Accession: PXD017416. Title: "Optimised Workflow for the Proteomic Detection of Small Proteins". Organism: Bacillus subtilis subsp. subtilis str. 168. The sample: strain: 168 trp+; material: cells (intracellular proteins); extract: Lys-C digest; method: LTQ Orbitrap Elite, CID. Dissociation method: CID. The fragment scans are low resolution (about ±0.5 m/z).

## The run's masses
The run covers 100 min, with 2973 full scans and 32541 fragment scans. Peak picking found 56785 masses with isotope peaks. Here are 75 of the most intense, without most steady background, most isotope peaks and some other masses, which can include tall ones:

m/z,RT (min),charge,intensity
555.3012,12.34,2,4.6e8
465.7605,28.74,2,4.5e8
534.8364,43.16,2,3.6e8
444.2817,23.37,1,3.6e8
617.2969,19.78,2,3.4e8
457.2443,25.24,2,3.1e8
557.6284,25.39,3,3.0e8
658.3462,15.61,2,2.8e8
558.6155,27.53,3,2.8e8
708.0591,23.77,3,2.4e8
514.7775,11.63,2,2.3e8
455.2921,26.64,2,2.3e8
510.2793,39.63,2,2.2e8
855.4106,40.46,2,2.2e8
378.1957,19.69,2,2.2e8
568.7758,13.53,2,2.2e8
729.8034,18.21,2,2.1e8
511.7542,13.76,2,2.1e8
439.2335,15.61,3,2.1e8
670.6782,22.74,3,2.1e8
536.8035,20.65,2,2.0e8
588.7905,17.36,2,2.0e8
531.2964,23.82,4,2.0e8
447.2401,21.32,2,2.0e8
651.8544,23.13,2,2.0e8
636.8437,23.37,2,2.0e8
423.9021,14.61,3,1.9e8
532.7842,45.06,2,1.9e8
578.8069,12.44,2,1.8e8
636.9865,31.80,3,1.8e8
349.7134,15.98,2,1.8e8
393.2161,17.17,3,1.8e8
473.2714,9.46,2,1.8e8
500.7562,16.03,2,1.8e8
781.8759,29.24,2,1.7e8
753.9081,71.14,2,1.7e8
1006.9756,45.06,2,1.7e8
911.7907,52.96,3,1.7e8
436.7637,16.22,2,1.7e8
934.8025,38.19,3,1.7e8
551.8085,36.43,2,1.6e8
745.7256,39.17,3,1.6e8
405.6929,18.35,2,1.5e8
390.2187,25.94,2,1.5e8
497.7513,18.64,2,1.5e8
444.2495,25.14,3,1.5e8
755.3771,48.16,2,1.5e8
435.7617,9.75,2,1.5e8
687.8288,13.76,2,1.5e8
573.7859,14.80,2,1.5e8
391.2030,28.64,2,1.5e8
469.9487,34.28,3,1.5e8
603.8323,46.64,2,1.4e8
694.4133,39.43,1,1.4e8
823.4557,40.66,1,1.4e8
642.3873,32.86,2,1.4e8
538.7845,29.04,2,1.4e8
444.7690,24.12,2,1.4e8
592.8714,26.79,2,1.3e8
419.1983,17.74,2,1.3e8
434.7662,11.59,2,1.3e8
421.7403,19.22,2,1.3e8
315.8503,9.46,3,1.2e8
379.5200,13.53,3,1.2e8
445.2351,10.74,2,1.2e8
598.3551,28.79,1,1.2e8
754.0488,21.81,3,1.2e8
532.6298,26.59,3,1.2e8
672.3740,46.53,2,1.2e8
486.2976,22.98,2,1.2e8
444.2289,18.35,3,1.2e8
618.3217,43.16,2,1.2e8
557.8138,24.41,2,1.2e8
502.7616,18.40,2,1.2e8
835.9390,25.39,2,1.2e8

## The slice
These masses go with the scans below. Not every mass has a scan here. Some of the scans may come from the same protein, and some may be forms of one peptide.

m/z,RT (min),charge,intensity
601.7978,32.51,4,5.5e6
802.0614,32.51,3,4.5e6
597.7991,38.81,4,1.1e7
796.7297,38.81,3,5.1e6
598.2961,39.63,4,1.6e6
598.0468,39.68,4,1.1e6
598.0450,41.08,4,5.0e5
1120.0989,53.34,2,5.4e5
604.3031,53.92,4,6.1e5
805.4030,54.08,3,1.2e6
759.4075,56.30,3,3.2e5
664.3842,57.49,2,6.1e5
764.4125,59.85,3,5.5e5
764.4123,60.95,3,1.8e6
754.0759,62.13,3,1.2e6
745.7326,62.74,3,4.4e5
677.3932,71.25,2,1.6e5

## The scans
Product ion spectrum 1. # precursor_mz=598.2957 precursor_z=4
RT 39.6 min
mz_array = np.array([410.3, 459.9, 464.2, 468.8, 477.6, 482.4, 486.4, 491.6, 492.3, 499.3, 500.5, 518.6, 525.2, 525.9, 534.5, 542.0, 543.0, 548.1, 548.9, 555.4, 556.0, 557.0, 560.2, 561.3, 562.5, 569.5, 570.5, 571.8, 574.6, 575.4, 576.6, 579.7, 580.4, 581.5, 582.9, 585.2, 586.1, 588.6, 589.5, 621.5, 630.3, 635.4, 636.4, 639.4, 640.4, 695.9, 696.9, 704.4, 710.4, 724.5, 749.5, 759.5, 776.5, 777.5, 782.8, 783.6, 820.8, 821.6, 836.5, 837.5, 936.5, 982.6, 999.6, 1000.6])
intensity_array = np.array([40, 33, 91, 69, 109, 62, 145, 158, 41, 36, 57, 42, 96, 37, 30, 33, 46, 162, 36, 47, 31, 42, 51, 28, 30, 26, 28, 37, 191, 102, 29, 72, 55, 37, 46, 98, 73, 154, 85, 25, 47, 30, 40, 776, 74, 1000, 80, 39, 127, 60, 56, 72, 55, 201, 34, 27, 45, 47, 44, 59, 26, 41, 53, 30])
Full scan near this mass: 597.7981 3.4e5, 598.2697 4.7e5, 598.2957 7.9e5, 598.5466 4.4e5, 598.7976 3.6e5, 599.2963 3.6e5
Best hit: LFRFANSYLEVMN(+0.98)ERENQK at M+1
ID confidence: more likely than not
Also possible: LFRFANSYLEVMNEREN(+0.98)QK at M+1, less likely
Marked peaks, assuming the first: 525.2 y8++, 574.6 y9++, 639.4 y10++, 695.9 y11++, 464.2 y11+++, 777.5 y12++, 710.4 y17+++, 635.4 b5, 749.5 b6, 836.5 b7, 999.6 b8, 1000.6 b8 iso1

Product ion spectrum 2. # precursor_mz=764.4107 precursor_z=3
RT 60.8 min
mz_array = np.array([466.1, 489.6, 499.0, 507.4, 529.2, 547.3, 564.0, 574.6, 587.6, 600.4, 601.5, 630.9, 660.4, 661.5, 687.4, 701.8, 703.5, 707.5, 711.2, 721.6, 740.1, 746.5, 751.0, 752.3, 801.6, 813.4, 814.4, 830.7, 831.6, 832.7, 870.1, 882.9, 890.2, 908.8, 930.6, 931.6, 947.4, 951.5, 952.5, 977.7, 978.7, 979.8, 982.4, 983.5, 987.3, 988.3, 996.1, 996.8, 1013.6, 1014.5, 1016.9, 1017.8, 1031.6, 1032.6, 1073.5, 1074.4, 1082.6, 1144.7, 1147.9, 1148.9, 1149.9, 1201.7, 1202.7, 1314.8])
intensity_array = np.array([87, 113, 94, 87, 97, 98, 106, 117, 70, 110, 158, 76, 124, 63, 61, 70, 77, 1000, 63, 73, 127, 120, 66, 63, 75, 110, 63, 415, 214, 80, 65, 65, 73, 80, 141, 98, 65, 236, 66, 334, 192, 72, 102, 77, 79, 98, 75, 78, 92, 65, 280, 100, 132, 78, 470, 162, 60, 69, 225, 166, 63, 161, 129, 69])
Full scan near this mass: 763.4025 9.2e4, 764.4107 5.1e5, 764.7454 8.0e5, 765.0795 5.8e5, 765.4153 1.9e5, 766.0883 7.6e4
Best hit: (+57.02)-DRAEASNETIGLFGLLRMLK
ID confidence: less likely
Also possible: DRAE(+57.02)ASNETIGLFGLLRMLK, less likely; D(+57.02)RAEASNETIGLFGLLRMLK, less likely
Marked peaks, assuming the first: 547.3 y4, 660.4 y5, 830.7 y7, 977.7 y8, 489.6 y8++, 1147.9 y10, 574.6 y10++, 630.9 y11++, 982.4 y18++, 707.5 y19+++, 529.2 b4, 600.4 b5, 687.4 b6, 801.6 b7, 930.6 b8, 466.1 b8++, 1031.6 b9, 1144.7 b10, 1201.7 b11, 601.5 b11++, 1314.8 b12, 951.5 b17++, 1016.9 b18++, 1073.5 b19++, 1013.6 b9-H2O, 564.0 b10-H2O++, 751.0 b14-H2O++, 661.5 y5 iso1, 831.6 y7 iso1, 931.6 b8 iso1, 978.7 y8 iso1, 1032.6 b9 iso1, 1148.9 y10 iso1, 1202.7 b11 iso1

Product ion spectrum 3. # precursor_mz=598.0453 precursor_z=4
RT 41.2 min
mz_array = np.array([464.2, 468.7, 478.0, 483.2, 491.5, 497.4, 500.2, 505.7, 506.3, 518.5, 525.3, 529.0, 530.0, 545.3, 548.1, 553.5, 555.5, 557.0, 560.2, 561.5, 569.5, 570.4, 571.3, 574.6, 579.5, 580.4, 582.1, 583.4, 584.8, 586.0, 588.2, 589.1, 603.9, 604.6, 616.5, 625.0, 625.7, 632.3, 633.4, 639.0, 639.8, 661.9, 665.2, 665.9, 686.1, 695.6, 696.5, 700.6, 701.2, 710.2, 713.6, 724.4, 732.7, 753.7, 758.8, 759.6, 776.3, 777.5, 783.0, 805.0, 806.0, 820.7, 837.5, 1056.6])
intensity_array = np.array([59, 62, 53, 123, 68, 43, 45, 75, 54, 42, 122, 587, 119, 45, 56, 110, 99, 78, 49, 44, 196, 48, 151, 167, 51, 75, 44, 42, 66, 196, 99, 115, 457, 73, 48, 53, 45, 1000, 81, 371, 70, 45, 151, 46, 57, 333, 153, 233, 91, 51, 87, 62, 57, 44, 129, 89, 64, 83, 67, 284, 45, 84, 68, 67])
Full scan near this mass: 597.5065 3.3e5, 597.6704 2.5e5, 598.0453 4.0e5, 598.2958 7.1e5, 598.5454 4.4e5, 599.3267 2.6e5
Best hit: LFRFANSYLEVMNERENQ(+0.98)K
ID confidence: less likely
Also possible: LFRFANSYLEVMN(+0.98)ERENQK, less likely; LFRFANSYLEVMNEREN(+0.98)QK, less likely; LFRFANSYLEVMNER(+0.98)ENQK, less likely
Marked peaks, assuming the first: 525.3 y8++, 574.6 y9++, 639.0 y10++, 695.6 y11++, 777.5 y12++, 586.0 y14+++

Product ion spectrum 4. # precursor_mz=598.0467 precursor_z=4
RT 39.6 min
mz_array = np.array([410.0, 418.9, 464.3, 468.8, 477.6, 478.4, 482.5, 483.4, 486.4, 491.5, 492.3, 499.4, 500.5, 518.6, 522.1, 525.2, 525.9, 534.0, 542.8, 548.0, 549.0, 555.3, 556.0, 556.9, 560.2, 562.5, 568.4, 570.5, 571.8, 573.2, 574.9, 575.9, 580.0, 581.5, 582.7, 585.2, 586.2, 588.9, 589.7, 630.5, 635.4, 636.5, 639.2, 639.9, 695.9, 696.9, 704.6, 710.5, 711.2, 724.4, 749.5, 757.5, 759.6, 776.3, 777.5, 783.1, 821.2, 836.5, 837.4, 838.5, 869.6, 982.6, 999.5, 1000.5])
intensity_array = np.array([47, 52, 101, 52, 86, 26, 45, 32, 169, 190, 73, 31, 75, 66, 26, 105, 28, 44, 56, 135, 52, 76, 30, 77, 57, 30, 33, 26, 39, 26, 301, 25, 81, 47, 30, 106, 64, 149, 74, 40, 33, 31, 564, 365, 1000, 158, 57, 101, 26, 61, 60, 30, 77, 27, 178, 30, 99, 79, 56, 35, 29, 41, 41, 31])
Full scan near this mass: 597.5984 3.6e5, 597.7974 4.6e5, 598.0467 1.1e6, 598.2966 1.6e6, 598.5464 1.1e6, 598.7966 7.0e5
Best hit: LFRFANSYLEVMNERENQ(+0.98)K
ID confidence: about even
Also possible: LFRFANSYLEVMNEREN(+0.98)QK, less likely; LFRFANSYLEVMN(+0.98)ERENQK, less likely
Marked peaks, assuming the first: 525.2 y8++, 574.9 y9++, 639.2 y10++, 695.9 y11++, 464.3 y11+++, 777.5 y12++, 821.2 y13++, 710.5 y17+++, 635.4 b5, 749.5 b6, 836.5 b7, 999.5 b8, 548.0 b9-H2O++ or y13+++

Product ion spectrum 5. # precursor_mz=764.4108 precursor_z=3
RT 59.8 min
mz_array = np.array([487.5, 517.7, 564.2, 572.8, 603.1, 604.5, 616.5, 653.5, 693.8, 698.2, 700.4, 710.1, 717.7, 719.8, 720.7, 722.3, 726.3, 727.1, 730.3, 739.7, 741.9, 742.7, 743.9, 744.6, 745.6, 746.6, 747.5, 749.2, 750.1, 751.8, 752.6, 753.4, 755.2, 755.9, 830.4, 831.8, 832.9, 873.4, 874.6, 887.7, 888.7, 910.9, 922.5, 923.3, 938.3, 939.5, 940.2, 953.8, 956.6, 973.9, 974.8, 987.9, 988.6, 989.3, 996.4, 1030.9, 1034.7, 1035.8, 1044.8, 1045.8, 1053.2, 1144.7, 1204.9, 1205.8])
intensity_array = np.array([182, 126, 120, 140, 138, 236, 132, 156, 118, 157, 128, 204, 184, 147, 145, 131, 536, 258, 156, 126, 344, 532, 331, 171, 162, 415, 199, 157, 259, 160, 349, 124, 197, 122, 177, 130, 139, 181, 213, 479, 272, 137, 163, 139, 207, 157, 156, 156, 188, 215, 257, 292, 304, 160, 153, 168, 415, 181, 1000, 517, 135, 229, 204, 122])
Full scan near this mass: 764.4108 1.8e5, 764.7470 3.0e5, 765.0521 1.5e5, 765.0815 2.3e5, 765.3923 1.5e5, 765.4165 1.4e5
Best hit: no confident match

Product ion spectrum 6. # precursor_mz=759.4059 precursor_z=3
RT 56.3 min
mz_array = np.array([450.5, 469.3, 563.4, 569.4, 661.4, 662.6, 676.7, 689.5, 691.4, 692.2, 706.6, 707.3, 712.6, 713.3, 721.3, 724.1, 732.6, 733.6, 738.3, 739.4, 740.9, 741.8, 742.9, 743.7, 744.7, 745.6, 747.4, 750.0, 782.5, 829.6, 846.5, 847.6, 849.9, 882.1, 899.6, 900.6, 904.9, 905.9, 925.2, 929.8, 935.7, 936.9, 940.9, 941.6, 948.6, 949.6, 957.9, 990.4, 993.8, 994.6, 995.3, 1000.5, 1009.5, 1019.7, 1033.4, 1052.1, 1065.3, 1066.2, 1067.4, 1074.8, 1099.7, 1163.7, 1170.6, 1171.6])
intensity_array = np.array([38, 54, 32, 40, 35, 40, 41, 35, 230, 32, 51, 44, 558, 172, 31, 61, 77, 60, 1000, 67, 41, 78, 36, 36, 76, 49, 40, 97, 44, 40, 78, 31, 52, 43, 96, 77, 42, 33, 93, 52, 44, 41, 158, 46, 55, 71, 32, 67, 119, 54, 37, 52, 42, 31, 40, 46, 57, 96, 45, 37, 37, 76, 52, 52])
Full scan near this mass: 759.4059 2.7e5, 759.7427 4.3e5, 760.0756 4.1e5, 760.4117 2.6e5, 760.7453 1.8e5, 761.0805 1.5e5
Best hit: (+26.02)-DRAEASNETIGLFGLLRM(+15.99)LK
ID confidence: more likely than not
Marked peaks: 563.4 y4, 846.5 y7, 993.8 y8, 1163.7 y10, 712.6 y19+++, 569.4 b5, 899.6 b8, 1000.5 b9, 1170.6 b11, 847.6 y7 iso1

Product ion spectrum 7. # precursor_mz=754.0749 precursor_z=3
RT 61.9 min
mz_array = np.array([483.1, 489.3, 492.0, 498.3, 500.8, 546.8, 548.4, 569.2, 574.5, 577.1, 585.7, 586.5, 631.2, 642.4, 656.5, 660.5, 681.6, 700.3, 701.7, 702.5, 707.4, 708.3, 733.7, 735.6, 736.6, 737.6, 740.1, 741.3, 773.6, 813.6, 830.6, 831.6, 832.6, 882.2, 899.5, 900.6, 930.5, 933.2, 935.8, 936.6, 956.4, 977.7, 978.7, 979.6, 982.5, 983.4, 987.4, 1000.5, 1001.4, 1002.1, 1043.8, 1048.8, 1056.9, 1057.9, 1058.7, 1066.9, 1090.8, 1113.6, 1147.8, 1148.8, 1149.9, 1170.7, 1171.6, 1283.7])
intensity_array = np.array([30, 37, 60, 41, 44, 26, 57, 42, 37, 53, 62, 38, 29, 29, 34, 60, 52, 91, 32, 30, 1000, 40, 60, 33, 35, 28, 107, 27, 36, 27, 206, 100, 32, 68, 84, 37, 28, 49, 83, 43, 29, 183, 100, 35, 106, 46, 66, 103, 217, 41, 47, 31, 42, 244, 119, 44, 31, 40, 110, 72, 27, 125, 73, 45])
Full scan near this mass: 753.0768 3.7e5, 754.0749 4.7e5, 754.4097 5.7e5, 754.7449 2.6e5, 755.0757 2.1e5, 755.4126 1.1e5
Best hit: (+26.02)-DRAEASNETIGLFGLLRMLK
ID confidence: more likely than not
Marked peaks: 660.5 y5, 773.6 y6, 830.6 y7, 977.7 y8, 1090.8 y9, 1147.8 y10, 574.5 y10++, 681.6 y12++, 882.2 y16++, 498.3 b4, 656.5 b6, 899.5 b8, 1000.5 b9, 1113.6 b10, 1170.7 b11, 1283.7 b12, 935.8 b17++, 1001.4 b18++, 1057.9 b19++, 813.6 y7-NH3, 982.5 b9-H2O or y18++, 831.6 y7 iso1, 900.6 b8 iso1, 978.7 y8 iso1, 1148.8 y10 iso1, 1171.6 b11 iso1

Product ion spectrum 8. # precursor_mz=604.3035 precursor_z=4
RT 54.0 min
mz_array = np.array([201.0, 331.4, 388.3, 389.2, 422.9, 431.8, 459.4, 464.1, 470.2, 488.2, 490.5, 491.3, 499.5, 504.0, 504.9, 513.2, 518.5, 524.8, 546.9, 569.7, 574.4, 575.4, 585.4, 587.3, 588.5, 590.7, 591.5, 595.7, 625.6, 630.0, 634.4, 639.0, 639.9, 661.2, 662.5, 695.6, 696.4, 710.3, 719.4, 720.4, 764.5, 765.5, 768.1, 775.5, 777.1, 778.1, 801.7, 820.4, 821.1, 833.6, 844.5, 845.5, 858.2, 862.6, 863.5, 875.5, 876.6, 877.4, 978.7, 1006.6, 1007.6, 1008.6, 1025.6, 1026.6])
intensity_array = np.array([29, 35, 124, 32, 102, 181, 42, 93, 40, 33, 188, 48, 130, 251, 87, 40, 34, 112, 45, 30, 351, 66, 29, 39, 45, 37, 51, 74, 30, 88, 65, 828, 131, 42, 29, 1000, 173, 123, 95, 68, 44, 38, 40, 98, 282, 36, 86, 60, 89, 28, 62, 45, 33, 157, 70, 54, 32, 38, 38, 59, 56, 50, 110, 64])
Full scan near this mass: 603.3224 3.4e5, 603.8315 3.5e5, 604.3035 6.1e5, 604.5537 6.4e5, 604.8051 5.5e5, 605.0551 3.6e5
Best hit: (+26.02)-LFRFANSYLEVMNERENQK
ID confidence: more likely than not
Marked peaks: 524.8 y8++, 574.4 y9++, 639.0 y10++, 695.6 y11++, 464.1 y11+++, 777.1 y12++, 820.4 y13++, 877.4 y14++, 710.3 y17+++, 775.5 b6, 388.3 b6++, 862.6 b7, 431.8 b7++, 1025.6 b8, 634.4 b10++, 630.0 y10-H2O++, 844.5 b7-H2O, 863.5 b7 iso1, 1026.6 b8 iso1

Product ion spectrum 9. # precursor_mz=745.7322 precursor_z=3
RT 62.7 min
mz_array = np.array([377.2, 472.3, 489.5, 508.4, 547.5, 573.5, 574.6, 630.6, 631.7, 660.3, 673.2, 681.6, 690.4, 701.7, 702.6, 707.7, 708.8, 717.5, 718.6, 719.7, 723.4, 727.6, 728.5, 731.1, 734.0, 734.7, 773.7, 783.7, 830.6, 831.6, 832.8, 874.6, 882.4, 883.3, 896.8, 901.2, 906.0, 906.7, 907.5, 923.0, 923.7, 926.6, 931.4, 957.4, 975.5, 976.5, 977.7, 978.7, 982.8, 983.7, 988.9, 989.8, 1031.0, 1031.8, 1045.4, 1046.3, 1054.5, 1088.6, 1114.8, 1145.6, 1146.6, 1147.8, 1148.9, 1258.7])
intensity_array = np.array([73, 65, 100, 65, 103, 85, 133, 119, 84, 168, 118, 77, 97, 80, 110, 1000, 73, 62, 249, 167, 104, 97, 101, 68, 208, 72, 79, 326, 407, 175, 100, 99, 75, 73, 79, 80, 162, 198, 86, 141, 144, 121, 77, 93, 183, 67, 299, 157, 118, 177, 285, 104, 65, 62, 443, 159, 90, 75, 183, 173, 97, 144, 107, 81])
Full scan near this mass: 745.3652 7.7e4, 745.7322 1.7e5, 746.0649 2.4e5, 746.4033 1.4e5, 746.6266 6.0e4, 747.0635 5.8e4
Best hit: DRAEASN(+0.98)ETIGLFGLLRMLK
ID confidence: highly likely
Marked peaks: 547.5 y4, 773.7 y6, 830.6 y7, 977.7 y8, 489.5 y8++, 1147.8 y10, 574.6 y10++, 681.6 y12++, 982.8 y18++, 707.7 y19+++, 472.3 b4, 975.5 b9, 1088.6 b10, 1145.6 b11, 573.5 b11++, 1258.7 b12, 923.0 b17++, 988.9 b18++, 1045.4 b19++, 957.4 b9-H2O, 717.5 a7, 831.6 y7 iso1, 976.5 b9 iso1, 978.7 y8 iso1, 1146.6 b11 iso1, 1148.9 y10 iso1

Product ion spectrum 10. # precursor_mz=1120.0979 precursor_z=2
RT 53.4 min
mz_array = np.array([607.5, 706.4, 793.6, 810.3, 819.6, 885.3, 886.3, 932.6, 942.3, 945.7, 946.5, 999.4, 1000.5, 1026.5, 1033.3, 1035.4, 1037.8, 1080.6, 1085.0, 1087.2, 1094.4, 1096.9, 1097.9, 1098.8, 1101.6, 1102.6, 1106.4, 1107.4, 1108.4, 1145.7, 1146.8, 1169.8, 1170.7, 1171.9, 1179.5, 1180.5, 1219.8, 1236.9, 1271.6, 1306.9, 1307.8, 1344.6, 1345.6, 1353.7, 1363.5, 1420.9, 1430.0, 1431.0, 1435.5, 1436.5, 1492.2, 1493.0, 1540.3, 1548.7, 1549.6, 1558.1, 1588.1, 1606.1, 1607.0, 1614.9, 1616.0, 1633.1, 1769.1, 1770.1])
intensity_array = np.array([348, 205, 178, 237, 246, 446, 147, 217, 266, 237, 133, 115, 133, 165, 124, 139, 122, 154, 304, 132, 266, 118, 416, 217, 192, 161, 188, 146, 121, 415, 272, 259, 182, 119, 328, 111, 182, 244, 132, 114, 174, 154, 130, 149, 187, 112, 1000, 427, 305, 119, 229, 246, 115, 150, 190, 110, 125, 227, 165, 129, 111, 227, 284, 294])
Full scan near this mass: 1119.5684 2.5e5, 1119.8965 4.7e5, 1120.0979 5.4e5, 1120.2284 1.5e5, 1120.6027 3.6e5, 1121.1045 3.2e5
Best hit: AVADNPNQPLSSLLLVTETEK
ID confidence: almost certain
Marked peaks: 607.5 y5, 706.4 y6, 819.6 y7, 932.6 y8, 1219.8 y11, 1430.0 y13, 1558.1 y14, 1769.1 y16, 885.3 y16++, 942.3 y17++, 1035.4 y19++, 1085.0 y20++, 1307.8 b13, 1420.9 b14, 1633.1 b16, 1431.0 y13 iso1, 1770.1 y16 iso1

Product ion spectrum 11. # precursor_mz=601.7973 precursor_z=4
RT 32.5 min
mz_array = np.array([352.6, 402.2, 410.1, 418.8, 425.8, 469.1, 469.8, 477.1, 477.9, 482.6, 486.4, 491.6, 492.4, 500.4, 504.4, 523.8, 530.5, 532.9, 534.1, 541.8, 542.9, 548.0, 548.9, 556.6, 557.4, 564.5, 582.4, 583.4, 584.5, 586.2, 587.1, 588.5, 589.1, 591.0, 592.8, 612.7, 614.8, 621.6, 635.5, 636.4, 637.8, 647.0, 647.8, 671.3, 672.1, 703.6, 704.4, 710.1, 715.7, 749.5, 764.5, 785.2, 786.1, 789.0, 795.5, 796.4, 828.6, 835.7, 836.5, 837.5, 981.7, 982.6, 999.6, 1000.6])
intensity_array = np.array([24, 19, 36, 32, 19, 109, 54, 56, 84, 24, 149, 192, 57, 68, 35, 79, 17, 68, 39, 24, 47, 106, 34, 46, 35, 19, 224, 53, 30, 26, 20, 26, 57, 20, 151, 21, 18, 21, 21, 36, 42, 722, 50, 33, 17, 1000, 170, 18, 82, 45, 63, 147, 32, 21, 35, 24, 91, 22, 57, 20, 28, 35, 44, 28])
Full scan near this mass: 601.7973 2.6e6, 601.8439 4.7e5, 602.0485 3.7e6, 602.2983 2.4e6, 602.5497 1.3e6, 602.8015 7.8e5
Best hit: LFRFANSYLEVM(+15.99)NERENQK
ID confidence: almost certain
Marked peaks: 582.4 y9++, 647.0 y10++, 703.6 y11++, 828.6 y13++, 715.7 y17+++, 635.5 b5, 749.5 b6, 836.5 b7, 548.0 b9-H2O++, 785.2 y12++ or y6-H2O, 837.5 b7 iso1

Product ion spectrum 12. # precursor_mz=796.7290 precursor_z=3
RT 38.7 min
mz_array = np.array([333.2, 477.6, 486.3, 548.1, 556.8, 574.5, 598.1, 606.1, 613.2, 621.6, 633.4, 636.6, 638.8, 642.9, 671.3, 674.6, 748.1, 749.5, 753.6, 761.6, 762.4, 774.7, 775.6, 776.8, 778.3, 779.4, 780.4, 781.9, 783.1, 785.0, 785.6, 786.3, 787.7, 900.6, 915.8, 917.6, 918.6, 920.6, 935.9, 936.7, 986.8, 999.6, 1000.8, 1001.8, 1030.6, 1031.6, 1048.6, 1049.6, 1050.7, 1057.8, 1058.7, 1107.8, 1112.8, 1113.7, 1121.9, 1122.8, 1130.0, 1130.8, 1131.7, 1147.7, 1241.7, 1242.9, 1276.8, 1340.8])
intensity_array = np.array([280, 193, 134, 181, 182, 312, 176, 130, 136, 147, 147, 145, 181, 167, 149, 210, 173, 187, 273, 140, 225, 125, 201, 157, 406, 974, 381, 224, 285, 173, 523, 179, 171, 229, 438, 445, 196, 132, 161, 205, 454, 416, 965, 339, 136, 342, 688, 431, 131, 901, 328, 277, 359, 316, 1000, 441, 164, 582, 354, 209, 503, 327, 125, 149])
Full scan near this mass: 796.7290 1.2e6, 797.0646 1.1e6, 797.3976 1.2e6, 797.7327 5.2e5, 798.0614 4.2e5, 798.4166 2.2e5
Relative to scan 11, the neutral mass is about 15.99 Da lighter. Recurring here: that scan's b6. Moved by the same mass, divided by the ion's charge: that scan's y9++ to 574.5, y10++ to 638.8.
Best hit: LFRFANSYLEVMNERENQK
ID confidence: almost certain
Marked peaks: 674.6 y5, 917.6 y7, 1048.6 y8, 1147.7 y9, 574.5 y9++, 1276.8 y10, 638.8 y10++, 986.8 y16++, 749.5 b6, 999.6 b8, 556.8 b9++, 1241.7 b10, 621.6 b10++, 1340.8 b11, 671.3 b11++, 1000.8 b16++, 1057.8 b17++, 1121.9 b18++, 1030.6 y8-H2O, 1031.6 y8-NH3, 548.1 b9-H2O++, 918.6 y7 iso1, 1049.6 y8 iso1, 1242.9 b10 iso1

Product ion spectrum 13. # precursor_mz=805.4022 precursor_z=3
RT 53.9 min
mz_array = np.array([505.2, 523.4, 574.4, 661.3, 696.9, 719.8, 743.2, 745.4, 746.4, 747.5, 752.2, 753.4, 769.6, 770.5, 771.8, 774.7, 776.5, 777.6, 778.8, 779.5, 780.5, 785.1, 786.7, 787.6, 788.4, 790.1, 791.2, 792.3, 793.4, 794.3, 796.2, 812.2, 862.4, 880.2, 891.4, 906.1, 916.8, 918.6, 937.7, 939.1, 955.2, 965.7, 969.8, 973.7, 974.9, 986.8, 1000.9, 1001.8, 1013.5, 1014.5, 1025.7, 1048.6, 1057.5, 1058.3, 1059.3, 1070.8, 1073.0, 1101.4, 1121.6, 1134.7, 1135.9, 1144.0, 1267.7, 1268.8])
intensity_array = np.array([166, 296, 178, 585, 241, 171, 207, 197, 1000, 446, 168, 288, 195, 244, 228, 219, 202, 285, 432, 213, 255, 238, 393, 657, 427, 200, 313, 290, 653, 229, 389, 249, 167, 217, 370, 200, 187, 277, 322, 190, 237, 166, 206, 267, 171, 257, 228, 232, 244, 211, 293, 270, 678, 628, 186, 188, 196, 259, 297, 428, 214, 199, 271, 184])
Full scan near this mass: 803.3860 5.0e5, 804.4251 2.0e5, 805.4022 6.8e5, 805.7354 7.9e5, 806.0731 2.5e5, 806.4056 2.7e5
Compared with scan 12, the neutral mass is about 26.02 Da heavier. The peaks in common include scan 12's y8, y9++ and y16++. Moved by the same mass, divided by the ion's charge: scan 12's b8 to 1025.7, b10 to 1267.7, b16++ to 1013.5, b17++ to 1070.8, b18++ to 1134.7.
Best hit: (+26.02)-LFRFANSYLEVMNERENQK
ID confidence: more likely than not
Marked peaks: 1048.6 y8, 574.4 y9++, 986.8 y16++, 661.3 b5, 862.4 b7, 1025.7 b8, 1267.7 b10, 1013.5 b16++, 1070.8 b17++, 1134.7 b18++, 1268.8 b10 iso1

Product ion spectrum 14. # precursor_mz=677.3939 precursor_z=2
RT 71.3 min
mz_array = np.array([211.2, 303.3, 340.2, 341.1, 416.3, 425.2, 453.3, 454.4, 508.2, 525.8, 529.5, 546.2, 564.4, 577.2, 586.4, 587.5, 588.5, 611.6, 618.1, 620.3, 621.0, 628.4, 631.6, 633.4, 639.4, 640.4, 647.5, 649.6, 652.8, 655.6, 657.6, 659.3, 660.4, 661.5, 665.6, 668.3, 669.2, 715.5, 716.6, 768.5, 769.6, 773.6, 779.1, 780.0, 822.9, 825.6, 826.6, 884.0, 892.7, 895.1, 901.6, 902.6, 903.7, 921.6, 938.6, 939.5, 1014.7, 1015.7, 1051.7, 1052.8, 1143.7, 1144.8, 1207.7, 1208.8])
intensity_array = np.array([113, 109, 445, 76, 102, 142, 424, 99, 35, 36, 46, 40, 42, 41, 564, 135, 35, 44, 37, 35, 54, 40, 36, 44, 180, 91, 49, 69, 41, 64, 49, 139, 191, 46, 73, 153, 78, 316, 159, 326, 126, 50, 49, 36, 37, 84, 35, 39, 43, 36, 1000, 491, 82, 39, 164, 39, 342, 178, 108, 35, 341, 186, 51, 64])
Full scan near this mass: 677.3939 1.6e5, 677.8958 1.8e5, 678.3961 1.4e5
Best hit: (+26.02)-LAEIWEGILGVK
ID confidence: highly likely
Marked peaks: 303.3 y3, 416.3 y4, 529.5 y5, 586.4 y6, 715.5 y7, 901.6 y8, 1014.7 y9, 1143.7 y10, 211.2 b2, 340.2 b3, 453.3 b4, 639.4 b5, 768.5 b6, 825.6 b7, 938.6 b8, 1051.7 b9, 1207.7 b11, 425.2 a4, 668.3 parent-H2O++, 454.4 b4 iso1, 587.5 y6 iso1, 640.4 b5 iso1, 716.6 y7 iso1, 769.6 b6 iso1, 826.6 b7 iso1, 902.6 y8 iso1, 939.5 b8 iso1, 1015.7 y9 iso1, 1052.8 b9 iso1, 1144.8 y10 iso1

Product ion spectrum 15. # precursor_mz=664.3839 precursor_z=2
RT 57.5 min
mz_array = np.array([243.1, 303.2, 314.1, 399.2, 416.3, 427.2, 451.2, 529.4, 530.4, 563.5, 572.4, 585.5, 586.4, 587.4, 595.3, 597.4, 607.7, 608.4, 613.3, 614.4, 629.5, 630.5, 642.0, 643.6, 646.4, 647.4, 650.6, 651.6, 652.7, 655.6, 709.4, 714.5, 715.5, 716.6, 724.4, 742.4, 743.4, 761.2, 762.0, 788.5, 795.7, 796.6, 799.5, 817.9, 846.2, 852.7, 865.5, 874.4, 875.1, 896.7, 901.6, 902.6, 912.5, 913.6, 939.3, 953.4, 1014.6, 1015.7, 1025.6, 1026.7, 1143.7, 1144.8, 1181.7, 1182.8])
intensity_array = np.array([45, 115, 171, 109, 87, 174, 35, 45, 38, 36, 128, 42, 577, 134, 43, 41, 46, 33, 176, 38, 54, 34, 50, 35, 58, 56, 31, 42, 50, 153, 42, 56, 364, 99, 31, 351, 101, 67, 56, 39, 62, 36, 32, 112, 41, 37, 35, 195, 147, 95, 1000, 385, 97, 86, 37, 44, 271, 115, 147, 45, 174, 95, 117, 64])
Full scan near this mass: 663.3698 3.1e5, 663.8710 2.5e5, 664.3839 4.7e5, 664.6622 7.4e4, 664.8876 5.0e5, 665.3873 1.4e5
Compared with scan 14, the neutral mass is about 26.02 Da lighter. Shared peaks include scan 14's y3, y4, y5, y6, y7, y8, y9 and y10. Moved by the same mass: scan 14's b3 to 314.1, b4 to 427.2, b5 to 613.3, b6 to 742.4, b7 to 799.5.
Best hit: LAEIWEGILGVK
ID confidence: almost certain
Marked peaks: 303.2 y3, 416.3 y4, 529.4 y5, 586.4 y6, 715.5 y7, 901.6 y8, 1014.6 y9, 1143.7 y10, 572.4 y10++, 314.1 b3, 427.2 b4, 613.3 b5, 742.4 b6, 799.5 b7, 912.5 b8, 1025.6 b9, 1181.7 b11, 595.3 b5-H2O, 724.4 b6-H2O, 585.5 a5, 714.5 a6, 399.2 a4 or y4-NH3, 655.6 parent-H2O++, 587.4 y6 iso1, 614.4 b5 iso1, 716.6 y7 iso1, 743.4 b6 iso1, 902.6 y8 iso1, 1015.7 y9 iso1, 1026.7 b9 iso1, 1144.8 y10 iso1, 1182.8 b11 iso1

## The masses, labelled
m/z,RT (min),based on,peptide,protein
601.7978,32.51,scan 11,LFRFANSYLEVM(+15.99)NERENQK,yjlC
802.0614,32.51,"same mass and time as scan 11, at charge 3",LFRFANSYLEVM(+15.99)NERENQK,yjlC
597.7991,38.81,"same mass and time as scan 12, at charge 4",LFRFANSYLEVMNERENQK,yjlC
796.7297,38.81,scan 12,LFRFANSYLEVMNERENQK,yjlC
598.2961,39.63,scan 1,LFRFANSYLEVMN(+0.98)ERENQK at M+1 (uncertain),yjlC
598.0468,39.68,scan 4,LFRFANSYLEVMNERENQ(+0.98)K (site uncertain),yjlC
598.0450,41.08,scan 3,LFRFANSYLEVMNERENQ(+0.98)K (site uncertain),yjlC
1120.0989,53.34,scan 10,AVADNPNQPLSSLLLVTETEK,srfAB
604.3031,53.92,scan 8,(+26.02)-LFRFANSYLEVMNERENQK (uncertain),"yjlC, if the peptide is right"
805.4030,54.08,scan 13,(+26.02)-LFRFANSYLEVMNERENQK (uncertain),"yjlC, if the peptide is right"
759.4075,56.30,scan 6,(+26.02)-DRAEASNETIGLFGLLRM(+15.99)LK (uncertain),"yjlC, if the peptide is right"
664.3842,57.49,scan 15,LAEIWEGILGVK,srfAB
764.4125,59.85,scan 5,unknown,-
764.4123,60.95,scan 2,(+57.02)-DRAEASNETIGLFGLLRMLK (only a guess),"yjlC, if the peptide is right"
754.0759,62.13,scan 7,(+26.02)-DRAEASNETIGLFGLLRMLK (uncertain),"yjlC, if the peptide is right"
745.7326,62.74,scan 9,DRAEASN(+0.98)ETIGLFGLLRMLK,yjlC
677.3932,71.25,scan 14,(+26.02)-LAEIWEGILGVK,srfAB

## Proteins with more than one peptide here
- Scans 1, 3, 4, 9, 11 and 12: 2 peptides of Uncharacterized protein YjlC (yjlC, O34633). These scans cover residues 96-115 and 122-140 of its 140 residues. Scans 2, 6, 7, 8 and 13 may belong here too.
- Scans 10, 14 and 15: 2 peptides of Surfactin synthase subunit 2 (srfAB, Q04747). These scans cover residues 974-985 and 2503-2523 of its 3583 residues.